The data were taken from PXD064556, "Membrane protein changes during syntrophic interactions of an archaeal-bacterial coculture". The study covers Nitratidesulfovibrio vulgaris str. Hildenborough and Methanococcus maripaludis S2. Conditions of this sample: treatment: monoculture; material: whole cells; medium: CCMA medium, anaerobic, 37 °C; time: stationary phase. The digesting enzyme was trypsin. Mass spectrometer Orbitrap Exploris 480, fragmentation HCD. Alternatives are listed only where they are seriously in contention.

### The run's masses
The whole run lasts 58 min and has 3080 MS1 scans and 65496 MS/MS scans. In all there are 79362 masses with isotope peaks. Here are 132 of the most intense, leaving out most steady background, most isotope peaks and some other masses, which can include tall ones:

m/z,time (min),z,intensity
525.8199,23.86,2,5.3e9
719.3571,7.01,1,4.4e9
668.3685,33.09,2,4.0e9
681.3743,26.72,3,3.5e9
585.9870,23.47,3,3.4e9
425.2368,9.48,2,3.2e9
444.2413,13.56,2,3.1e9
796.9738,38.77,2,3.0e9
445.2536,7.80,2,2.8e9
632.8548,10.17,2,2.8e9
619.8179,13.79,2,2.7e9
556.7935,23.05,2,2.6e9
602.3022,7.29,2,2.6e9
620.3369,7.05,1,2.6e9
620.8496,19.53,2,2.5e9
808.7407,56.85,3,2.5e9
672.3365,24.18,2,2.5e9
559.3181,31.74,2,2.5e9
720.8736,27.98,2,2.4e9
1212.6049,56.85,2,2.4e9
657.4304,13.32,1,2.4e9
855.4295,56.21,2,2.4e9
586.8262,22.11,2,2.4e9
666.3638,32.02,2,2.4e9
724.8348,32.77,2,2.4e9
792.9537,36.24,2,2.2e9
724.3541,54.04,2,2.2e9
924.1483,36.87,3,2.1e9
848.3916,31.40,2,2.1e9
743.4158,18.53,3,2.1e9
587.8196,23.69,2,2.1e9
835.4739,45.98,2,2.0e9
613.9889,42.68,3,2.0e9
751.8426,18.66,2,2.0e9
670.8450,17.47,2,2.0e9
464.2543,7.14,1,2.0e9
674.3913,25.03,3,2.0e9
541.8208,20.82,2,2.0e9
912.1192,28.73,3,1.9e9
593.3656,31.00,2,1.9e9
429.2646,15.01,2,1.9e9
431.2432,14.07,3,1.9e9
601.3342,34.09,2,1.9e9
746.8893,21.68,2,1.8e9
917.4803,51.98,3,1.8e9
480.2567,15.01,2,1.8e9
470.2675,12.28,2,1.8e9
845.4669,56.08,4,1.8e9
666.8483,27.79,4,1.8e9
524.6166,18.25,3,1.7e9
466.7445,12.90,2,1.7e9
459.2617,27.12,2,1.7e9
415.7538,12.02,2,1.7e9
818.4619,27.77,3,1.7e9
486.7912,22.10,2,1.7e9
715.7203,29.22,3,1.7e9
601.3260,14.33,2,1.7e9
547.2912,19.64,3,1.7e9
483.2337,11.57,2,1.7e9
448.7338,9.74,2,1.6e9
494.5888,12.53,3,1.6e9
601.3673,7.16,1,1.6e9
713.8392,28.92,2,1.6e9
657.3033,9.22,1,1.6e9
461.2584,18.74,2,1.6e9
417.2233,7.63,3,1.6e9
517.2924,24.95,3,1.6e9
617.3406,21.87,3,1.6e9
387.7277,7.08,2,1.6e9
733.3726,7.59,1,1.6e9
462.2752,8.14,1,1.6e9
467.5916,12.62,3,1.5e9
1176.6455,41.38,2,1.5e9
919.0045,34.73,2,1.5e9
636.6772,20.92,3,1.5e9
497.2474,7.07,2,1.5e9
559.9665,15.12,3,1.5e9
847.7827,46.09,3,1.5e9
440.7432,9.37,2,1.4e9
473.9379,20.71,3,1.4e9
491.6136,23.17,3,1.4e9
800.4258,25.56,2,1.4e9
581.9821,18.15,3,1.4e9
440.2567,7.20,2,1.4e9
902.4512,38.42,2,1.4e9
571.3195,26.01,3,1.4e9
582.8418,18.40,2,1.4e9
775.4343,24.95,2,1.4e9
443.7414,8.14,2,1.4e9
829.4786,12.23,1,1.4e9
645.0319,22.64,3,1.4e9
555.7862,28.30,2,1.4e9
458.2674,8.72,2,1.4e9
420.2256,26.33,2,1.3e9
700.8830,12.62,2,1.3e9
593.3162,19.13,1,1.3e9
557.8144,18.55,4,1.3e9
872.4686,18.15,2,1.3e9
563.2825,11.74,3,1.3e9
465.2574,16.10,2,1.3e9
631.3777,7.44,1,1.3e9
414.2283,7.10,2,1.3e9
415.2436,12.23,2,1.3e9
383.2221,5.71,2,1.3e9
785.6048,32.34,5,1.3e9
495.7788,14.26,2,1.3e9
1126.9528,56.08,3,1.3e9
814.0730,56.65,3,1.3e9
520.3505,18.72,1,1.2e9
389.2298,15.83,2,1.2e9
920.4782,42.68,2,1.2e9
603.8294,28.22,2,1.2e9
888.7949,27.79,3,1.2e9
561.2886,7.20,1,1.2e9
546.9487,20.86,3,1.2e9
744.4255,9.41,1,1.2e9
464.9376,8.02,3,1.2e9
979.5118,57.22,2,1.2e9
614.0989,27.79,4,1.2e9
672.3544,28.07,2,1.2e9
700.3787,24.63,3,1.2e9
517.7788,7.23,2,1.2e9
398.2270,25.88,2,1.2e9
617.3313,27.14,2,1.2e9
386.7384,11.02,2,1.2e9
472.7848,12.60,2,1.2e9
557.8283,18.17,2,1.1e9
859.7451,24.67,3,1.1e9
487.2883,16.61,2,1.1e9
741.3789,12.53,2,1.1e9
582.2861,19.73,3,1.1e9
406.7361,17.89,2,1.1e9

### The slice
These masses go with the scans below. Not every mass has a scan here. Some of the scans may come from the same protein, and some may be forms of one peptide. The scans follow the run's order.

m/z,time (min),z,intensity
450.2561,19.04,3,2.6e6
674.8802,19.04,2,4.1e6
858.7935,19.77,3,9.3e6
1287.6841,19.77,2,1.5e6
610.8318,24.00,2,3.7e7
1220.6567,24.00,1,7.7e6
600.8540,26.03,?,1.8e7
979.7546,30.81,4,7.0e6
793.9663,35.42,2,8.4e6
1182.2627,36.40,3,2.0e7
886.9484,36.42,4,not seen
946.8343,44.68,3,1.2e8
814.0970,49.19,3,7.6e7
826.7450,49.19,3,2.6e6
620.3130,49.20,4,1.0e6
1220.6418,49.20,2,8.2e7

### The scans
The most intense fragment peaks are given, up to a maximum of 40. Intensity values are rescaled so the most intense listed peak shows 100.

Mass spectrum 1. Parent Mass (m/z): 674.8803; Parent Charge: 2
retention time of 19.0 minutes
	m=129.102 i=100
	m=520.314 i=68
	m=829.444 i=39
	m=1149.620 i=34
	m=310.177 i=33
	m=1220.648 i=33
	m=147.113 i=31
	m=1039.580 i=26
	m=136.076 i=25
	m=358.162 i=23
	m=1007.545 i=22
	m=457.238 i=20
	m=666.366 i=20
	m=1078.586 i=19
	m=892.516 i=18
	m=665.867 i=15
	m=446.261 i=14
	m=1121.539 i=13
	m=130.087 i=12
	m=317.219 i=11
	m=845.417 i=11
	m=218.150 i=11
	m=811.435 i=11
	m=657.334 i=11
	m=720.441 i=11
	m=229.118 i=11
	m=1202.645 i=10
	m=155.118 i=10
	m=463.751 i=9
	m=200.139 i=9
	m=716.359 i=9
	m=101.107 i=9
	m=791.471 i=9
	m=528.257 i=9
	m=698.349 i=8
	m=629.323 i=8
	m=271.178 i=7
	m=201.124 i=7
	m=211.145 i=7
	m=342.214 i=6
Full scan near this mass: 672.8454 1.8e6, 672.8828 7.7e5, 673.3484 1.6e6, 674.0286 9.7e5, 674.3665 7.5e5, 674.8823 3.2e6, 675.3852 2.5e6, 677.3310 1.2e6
Best hit: KAAADTASLPLYK (confidence 99%)
Source protein: Enolase (eno, Q6M075)
Explained peaks: y1-H2O = 129.102 | y4 = 520.314 | b9 = 829.444 | y11 = 1149.620 | y2 = 310.177 | y12 = 1220.648 | y1 = 147.113 | b11 = 1039.580 | Imm-Y = 136.076 | y9 = 1007.545 | b5 = 457.238 | prec-NH3++ = 666.366 | y10 = 1078.586 | y8 = 892.516 | prec-H2O++ = 665.867 | y1-NH3 = 130.087 | b9-H2O = 811.435 | b12 = 1202.645 | b10++ = 463.751 | b2 = 200.139 | b8 = 716.359 | a1 = 101.107 | y7 = 791.471 | b8-H2O = 698.349 | b7 = 629.323 | b3 = 271.178 | internal-SL = 201.124 | internal-LP = 211.145 | b4 = 342.214

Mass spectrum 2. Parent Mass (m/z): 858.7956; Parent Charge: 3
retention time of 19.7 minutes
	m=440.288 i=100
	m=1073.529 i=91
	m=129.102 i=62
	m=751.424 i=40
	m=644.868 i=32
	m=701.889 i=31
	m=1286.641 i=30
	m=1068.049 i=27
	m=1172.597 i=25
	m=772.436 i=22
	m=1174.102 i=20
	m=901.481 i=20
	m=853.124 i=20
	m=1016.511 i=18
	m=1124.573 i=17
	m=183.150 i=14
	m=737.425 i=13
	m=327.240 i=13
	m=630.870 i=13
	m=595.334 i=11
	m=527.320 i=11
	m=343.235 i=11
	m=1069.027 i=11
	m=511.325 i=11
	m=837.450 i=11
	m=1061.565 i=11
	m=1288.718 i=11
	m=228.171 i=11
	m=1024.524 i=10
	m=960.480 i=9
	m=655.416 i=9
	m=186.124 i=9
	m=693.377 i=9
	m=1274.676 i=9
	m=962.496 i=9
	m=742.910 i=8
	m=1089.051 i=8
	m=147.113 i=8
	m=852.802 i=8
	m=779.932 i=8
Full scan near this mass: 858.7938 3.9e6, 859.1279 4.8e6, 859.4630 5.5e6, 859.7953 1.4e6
Best hit: KVVAEKYGKDAVNVGDEGGFAPPVK (confidence 99%)
Source protein: Enolase (eno, Q6M075)
Explained peaks: y4 = 440.288 | y11 = 1073.529 | y1-H2O = 129.102 | b14++ = 751.424 | b12++ = 644.868 | b13++ = 701.889 | y13 = 1286.641 | b21++ = 1068.049 | y12 = 1172.597 | y8 = 772.436 | y23++ = 1174.102 | y9 = 901.481 | prec-NH3+++ = 853.124 | y10 = 1016.511 | y22++ = 1124.573 | b3 = 327.240 | b11++ = 595.334 | b5 = 527.320 | y3 = 343.235 | y5 = 511.325 | b16++ = 837.450 | b12 = 1288.718 | b2 = 228.171 | y20++ = 1024.524 | y19++ = 960.480 | b6 = 655.416 | internal-GK = 186.124 | b13-NH3++ = 693.377 | b14-NH3++ = 742.910 | y21++ = 1089.051 | y1 = 147.113 | b15++ = 779.932

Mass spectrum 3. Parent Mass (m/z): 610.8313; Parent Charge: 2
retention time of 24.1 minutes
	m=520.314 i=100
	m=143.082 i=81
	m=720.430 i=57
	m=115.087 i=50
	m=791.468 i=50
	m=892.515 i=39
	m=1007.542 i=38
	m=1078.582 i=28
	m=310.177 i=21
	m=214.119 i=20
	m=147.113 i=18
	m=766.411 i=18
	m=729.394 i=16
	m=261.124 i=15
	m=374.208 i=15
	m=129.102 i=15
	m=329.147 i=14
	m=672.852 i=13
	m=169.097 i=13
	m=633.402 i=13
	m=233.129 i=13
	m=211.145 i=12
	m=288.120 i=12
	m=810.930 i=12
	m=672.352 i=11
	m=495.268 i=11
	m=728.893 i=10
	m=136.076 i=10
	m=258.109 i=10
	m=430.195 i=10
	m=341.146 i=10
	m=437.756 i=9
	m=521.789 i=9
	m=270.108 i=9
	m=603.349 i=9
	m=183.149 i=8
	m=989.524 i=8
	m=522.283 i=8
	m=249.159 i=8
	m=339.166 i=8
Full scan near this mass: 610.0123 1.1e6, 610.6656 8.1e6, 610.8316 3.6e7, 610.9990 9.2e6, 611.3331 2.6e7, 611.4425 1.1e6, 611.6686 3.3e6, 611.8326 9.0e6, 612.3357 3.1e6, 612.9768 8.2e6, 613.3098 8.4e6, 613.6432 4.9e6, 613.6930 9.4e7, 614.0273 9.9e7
Relative to scan 1, this peptide measures about 128.10 Da lighter. Recurring here: that scan's y1, y2, y4, y7, y8, y9 and y10. Shifted by that mass: scan 1's b3 to 143.082 (b2 here), b4 to 214.119 (b3 here), b5 to 329.147 (b4 here).
Best hit: AAADTASLPLYK (confidence 99%)
Source protein: Enolase (eno, Q6M075)
Explained peaks: y4 = 520.314 | b2 = 143.082 | y6 = 720.430 | a2 = 115.087 | y7 = 791.468 | y8 = 892.515 | y9 = 1007.542 | y10 = 1078.582 | y2 = 310.177 | b3 = 214.119 | y1 = 147.113 | internal-PLY = 374.208 | y1-H2O = 129.102 | b4 = 329.147 | y5 = 633.402 | internal-LP = 211.145 | internal-ADT = 288.120 | y9-H2O++ = 495.268 | Imm-Y = 136.076 | internal-AAD = 258.109 | b5 = 430.195 | y8-H2O++ = 437.756 | internal-ADT-H2O = 270.108 | internal-LP-CO = 183.149 | y9-H2O = 989.524

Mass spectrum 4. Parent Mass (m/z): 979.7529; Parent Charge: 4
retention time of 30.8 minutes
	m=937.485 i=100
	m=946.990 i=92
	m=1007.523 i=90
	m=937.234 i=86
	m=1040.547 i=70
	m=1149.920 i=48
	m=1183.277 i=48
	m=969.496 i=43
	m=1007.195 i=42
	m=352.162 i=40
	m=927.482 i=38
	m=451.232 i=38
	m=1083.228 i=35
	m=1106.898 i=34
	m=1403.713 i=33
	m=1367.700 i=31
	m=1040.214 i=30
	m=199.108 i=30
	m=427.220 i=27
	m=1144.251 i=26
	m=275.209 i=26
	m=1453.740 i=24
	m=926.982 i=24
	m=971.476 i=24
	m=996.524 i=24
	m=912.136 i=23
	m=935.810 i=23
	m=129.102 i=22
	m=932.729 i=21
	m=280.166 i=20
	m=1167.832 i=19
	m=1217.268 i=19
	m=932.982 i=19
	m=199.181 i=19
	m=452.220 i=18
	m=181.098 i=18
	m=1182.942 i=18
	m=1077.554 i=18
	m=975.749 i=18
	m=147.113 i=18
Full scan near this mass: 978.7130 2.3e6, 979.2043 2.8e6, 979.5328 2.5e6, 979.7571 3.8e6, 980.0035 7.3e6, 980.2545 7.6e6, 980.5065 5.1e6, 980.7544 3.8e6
Best hit: GNPTVEAEVLTAGGGYGHTIVPSGASTGTFEAVELRDKK (confidence 90%)
Source protein: Enolase (eno, Q6M075)
Explained peaks: y18++ = 946.990 | y30+++ isotope = 1007.523 | y31+++ isotope = 1040.547 | y34+++ = 1149.920 | y35+++ isotope = 1183.277 | y29+++ = 969.496 | y30+++ = 1007.195 | b4-H2O = 352.162 | b5-H2O = 451.232 | y32+++ = 1083.228 | y33+++ = 1106.898 | y27++ = 1367.700 | y31+++ = 1040.214 | internal-PT = 199.108 | internal-PTVE = 427.220 | y2 = 275.209 | y29++ = 1453.740 | y19++ = 996.524 | y27+++ = 912.136 | y28+++ = 935.810 | y1-H2O = 129.102 | b5-NH3 = 452.220 | internal-PT-H2O = 181.098 | y35+++ = 1182.942 | y1 = 147.113

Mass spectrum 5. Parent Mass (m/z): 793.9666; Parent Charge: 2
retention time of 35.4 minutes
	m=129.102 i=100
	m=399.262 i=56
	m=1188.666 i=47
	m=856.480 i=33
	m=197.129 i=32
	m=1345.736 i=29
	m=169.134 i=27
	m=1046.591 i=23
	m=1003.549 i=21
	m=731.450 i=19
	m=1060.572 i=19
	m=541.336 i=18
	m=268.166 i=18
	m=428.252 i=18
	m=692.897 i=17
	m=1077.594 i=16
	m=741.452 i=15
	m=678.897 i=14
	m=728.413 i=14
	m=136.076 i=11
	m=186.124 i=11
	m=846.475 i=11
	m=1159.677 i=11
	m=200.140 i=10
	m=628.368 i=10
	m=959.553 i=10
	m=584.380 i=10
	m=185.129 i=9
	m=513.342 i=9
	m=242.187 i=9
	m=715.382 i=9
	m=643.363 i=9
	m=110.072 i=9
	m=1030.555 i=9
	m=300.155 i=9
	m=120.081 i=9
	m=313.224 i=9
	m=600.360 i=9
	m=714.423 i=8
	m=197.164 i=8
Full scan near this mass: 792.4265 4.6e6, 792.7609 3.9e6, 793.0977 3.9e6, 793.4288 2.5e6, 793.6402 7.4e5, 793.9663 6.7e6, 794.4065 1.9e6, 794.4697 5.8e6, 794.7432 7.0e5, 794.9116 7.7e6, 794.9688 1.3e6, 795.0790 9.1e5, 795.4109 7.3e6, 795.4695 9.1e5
Best hit: KLADLLAADLRFAGL (confidence 75%); or another sequence or form (confidence 25%)
Source protein: Adenine DNA glycosylase (mutY, Q72FD2, Nitratidesulfovibrio vulgaris), if the peptide is right
Explained peaks: y13 = 1345.736 | y10 = 1046.591 | b5 = 541.336 | b4 = 428.252 | b14++ = 728.413 | y11 = 1159.677 | a5 = 513.342 | b2 = 242.187 | Imm-F = 120.081 | b3 = 313.224

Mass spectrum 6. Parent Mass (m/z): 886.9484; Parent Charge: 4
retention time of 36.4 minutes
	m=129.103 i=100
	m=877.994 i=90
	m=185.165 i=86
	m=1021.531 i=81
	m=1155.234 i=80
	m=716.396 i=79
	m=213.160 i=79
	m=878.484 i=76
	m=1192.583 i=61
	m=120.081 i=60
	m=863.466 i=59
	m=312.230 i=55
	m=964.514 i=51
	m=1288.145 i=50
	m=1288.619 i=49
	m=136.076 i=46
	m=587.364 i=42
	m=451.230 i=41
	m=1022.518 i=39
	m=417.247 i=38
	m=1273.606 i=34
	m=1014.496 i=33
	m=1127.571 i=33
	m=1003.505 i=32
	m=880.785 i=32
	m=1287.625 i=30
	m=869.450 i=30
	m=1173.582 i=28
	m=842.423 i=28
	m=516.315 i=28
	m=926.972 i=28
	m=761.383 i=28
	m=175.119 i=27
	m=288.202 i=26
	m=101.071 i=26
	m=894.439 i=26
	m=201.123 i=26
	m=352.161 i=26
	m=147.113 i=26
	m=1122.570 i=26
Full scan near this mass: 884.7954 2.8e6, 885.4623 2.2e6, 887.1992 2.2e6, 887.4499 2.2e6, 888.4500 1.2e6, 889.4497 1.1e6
Best hit: GNPTVEAEVLTAGGGYGHTIVPSGASTGTFEAVELR (confidence 90%)
Source protein: Enolase (eno, Q6M075)
Explained peaks: internal-VL-CO = 185.165 | y9 = 1021.531 | y6 = 716.396 | internal-VL = 213.160 | y11-NH3 = 1192.583 | Imm-F = 120.081 | y7 = 863.466 | y8 = 964.514 | Imm-Y = 136.076 | b5-H2O = 451.230 | y3 = 417.247 | y24-NH3++ = 1173.582 | y4 = 516.315 | y15++ = 761.383 | y1 = 175.119 | y2 = 288.202 | internal-TV = 201.123 | b4-H2O = 352.161 | y10 = 1122.570

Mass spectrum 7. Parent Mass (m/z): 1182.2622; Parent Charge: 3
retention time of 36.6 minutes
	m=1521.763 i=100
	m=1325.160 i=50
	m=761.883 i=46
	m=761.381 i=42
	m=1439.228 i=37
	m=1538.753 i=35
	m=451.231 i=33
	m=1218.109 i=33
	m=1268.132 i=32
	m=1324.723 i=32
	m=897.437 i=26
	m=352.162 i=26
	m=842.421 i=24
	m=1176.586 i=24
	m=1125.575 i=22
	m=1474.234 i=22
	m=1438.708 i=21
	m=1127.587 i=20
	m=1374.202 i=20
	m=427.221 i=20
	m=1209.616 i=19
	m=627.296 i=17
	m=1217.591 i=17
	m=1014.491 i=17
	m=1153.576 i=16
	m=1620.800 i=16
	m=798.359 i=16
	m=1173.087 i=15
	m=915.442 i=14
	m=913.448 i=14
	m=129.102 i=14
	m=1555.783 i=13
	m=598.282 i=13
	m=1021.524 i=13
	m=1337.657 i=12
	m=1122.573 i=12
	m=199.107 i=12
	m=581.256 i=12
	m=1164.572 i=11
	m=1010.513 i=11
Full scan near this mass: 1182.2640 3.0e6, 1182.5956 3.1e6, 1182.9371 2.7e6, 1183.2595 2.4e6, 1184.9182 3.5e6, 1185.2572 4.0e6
Same neutral mass as scan 6, in a different charge state and at about the same time. The peaks in common include scan 6's y9, y10 and y15++.
Best hit: GNPTVEAEVLTAGGGYGHTIVPSGASTGTFEAVELR (confidence 90%)
Source protein: Enolase (eno, Q6M075)
Explained peaks: y15 = 1521.763 | y15++ isotope = 761.883 | y15++ = 761.381 | y31++ = 1538.753 | b5-H2O = 451.231 | y26++ = 1268.132 | b9 = 897.437 | b4-H2O = 352.162 | prec-NH3+++ = 1176.586 | y30++ = 1474.234 | y29++ = 1438.708 | y28++ = 1374.202 | y11 = 1209.616 | internal-PTVEAE = 627.296 | y25++ = 1217.591 | y23++ = 1153.576 | y16 = 1620.800 | b8 = 798.359 | y24-H2O++ = 1173.087 | b33-H2O++ = 1555.783 | b6 = 598.282 | y9 = 1021.524 | y13 = 1337.657 | y10 = 1122.573 | internal-PT = 199.107 | b6-NH3 = 581.256 | b12-H2O = 1164.572 | b10 = 1010.513

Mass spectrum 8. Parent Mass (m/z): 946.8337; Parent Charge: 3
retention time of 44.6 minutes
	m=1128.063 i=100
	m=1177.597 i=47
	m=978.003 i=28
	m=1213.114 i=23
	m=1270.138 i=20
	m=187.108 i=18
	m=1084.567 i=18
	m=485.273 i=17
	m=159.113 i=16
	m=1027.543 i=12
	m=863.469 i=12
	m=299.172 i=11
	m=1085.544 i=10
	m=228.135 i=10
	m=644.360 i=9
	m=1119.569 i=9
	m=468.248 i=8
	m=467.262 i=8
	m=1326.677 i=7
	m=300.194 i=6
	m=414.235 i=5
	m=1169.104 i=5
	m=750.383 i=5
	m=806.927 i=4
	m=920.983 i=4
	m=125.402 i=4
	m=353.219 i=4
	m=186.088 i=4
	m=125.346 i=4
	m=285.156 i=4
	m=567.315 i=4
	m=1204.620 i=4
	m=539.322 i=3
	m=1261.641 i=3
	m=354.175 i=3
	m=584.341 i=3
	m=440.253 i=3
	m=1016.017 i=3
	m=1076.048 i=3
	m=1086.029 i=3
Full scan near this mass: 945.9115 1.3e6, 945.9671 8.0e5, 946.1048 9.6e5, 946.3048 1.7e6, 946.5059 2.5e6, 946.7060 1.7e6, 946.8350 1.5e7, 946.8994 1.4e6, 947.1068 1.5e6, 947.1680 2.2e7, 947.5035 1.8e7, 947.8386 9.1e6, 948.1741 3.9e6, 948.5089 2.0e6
Best hit: SVLNAVSNVNDIIAQELIGEDARNQR (confidence 99%)
Source protein: Enolase (eno, Q6M075)
Explained peaks: y20++ = 1128.063 | y21++ = 1177.597 | y17++ = 978.003 | y22++ = 1213.114 | y23++ = 1270.138 | b2 = 187.108 | y19++ = 1084.567 | b5 = 485.273 | a2 = 159.113 | y18++ = 1027.543 | y15++ = 863.469 | internal-LNA = 299.172 | internal-LN = 228.135 | y5 = 644.360 | y20-NH3++ = 1119.569 | b5-NH3 = 468.248 | b5-H2O = 467.262 | y24++ = 1326.677 | b3 = 300.194 | b4 = 414.235 | y21-NH3++ = 1169.104 | y13++ = 750.383 | y14++ = 806.927 | y16++ = 920.983 | internal-NA = 186.088 | internal-NAV = 285.156 | b6-NH3 = 567.315 | y22-NH3++ = 1204.620 | y23-NH3++ = 1261.641 | b6 = 584.341 | y19-NH3++ = 1076.048

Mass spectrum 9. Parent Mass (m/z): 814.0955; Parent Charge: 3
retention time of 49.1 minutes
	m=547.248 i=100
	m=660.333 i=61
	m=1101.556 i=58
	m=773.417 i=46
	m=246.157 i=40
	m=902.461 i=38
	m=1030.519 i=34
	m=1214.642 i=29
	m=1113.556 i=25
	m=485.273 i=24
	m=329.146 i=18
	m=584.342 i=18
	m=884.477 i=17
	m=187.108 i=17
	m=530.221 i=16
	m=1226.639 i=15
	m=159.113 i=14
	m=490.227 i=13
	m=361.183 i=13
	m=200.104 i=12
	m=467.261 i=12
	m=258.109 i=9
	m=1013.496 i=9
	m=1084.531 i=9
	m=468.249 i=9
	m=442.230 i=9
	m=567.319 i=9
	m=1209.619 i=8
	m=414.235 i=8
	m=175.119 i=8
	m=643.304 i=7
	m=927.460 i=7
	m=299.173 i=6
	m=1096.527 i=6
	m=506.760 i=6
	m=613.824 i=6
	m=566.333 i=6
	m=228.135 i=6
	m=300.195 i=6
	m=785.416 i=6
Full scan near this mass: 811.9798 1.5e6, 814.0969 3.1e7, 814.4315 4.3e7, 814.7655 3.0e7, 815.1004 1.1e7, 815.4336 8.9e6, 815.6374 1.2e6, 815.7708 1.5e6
Compared with scan 8, this peptide measures about 398.21 Da lighter. The peaks in common include that scan's b2, b3, b4, b5 and b6.
Best hit: SVLNAVSNVNDIIAQELIGEDAR (confidence 99%)
Source protein: Enolase (eno, Q6M075)
Explained peaks: y5 = 547.248 | y6 = 660.333 | y10 = 1101.556 | y7 = 773.417 | y2 = 246.157 | y8 = 902.461 | y9 = 1030.519 | y11 = 1214.642 | b11 = 1113.556 | b5 = 485.273 | internal-VND = 329.146 | b6 = 584.342 | b2 = 187.108 | y5-NH3 = 530.221 | b12 = 1226.639 | a2 = 159.113 | y4 = 490.227 | y3 = 361.183 | internal-AQ = 200.104 | b5-H2O = 467.261 | internal-QE = 258.109 | y9-NH3 = 1013.496 | y10-NH3 = 1084.531 | b5-NH3 = 468.249 | internal-VNDI = 442.230 | b6-NH3 = 567.319 | b12-NH3 = 1209.619 | b4 = 414.235 | y1 = 175.119 | y6-NH3 = 643.304 | internal-LNA = 299.173 | b11-NH3 = 1096.527 | y9-H2O++ = 506.760 | b6-H2O = 566.333 | internal-LN = 228.135 | b3 = 300.195 | b8 = 785.416

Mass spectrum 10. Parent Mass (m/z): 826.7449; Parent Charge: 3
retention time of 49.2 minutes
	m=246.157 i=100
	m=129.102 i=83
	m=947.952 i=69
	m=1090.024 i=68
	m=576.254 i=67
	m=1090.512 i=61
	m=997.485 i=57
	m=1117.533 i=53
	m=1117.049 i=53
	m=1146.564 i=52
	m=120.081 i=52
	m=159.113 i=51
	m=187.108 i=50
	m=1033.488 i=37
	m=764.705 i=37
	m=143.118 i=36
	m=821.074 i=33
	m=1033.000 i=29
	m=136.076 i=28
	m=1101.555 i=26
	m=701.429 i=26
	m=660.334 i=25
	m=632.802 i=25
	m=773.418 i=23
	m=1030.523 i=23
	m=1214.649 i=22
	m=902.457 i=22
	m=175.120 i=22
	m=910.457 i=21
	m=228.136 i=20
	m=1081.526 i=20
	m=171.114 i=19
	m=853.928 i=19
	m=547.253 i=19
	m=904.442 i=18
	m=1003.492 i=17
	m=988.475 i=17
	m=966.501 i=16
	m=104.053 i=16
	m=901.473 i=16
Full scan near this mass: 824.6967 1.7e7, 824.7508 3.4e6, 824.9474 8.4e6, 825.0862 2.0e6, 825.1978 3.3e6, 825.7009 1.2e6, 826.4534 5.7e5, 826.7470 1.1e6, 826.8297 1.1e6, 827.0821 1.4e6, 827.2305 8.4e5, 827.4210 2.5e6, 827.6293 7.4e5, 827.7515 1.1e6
Compared with scan 9, this peptide measures about 37.95 Da heavier. Shared peaks include scan 9's y2, y5, y6, y7, y8, y9, y10 and y11.
Best hit: SVLNAVSNVNDIIAQELIGEDAR with a calcium ion in place of two protons (+37.947 Da) (unlocalised) (confidence 90%)
Source protein: Enolase (eno, Q6M075)
Explained peaks: y2 = 246.157 | y17++ = 947.952 | y20++ = 1090.024 | y18++ = 997.485 | y21++ = 1146.564 | a2 = 159.113 | b2 = 187.108 | internal-AV-CO = 143.118 | prec-NH3+++ = 821.074 | y19++ = 1033.000 | y10 = 1101.555 | y6 = 660.334 | y7 = 773.418 | y9 = 1030.523 | y11 = 1214.649 | y8 = 902.457 | y1 = 175.120 | internal-LN = 228.136 | internal-AV = 171.114 | y5 = 547.253 | y16++ = 904.442 | y18-H2O++ = 988.475

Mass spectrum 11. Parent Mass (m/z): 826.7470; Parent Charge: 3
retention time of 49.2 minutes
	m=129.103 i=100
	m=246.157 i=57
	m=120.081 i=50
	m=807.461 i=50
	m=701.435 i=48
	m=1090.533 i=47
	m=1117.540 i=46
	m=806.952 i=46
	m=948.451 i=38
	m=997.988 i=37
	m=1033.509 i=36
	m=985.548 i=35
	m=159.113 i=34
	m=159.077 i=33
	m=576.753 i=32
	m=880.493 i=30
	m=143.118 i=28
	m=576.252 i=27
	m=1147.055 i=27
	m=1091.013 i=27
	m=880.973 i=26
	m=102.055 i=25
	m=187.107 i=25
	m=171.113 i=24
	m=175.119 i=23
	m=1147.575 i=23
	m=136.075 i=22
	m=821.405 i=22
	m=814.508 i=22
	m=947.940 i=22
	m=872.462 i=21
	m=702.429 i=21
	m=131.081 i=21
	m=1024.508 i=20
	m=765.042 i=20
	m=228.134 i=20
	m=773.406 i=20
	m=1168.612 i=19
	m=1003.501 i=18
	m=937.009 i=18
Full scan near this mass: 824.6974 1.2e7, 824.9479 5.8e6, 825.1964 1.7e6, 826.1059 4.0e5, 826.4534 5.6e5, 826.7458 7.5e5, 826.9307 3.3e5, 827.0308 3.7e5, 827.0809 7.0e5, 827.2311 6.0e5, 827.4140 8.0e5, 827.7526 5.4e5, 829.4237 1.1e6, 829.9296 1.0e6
Same neutral mass and time as scan 10, whose b2, y2, y7 and y17++ recur. So this is probably the same peptide, though this scan can't settle it alone.
Best hit: no confident match

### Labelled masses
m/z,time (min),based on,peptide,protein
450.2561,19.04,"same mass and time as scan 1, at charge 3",KAAADTASLPLYK,eno
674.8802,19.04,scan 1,KAAADTASLPLYK,eno
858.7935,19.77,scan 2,KVVAEKYGKDAVNVGDEGGFAPPVK,eno
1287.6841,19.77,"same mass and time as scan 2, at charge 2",KVVAEKYGKDAVNVGDEGGFAPPVK,eno
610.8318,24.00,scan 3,AAADTASLPLYK,eno
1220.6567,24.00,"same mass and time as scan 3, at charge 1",AAADTASLPLYK,eno
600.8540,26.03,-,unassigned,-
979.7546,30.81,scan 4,GNPTVEAEVLTAGGGYGHTIVPSGASTGTFEAVELRDKK,eno
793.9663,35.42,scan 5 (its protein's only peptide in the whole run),KLADLLAADLRFAGL (uncertain),"mutY, if the peptide is right (rests on one peptide)"
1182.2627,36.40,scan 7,GNPTVEAEVLTAGGGYGHTIVPSGASTGTFEAVELR,eno
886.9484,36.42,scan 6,GNPTVEAEVLTAGGGYGHTIVPSGASTGTFEAVELR,eno
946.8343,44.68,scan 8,SVLNAVSNVNDIIAQELIGEDARNQR,eno
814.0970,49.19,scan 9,SVLNAVSNVNDIIAQELIGEDAR,eno
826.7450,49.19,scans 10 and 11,"SVLNAVSNVNDIIAQELIGEDAR plus a calcium ion in place of two protons (+37.947 Da), site not determined",eno
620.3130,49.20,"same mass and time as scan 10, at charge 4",SVLNAVSNVNDIIAQELIGEDAR with a calcium ion in place of two protons (+37.947 Da) (unlocalised),eno
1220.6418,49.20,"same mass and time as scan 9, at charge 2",SVLNAVSNVNDIIAQELIGEDAR,eno

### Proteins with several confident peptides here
- Scans 1, 2, 3, 4, 6, 7, 8, 9 and 10: 7 peptides of Enolase (eno, Q6M075). These scans cover residues 20-58, 65-90, 122-134 and 193-217 of its 426 residues.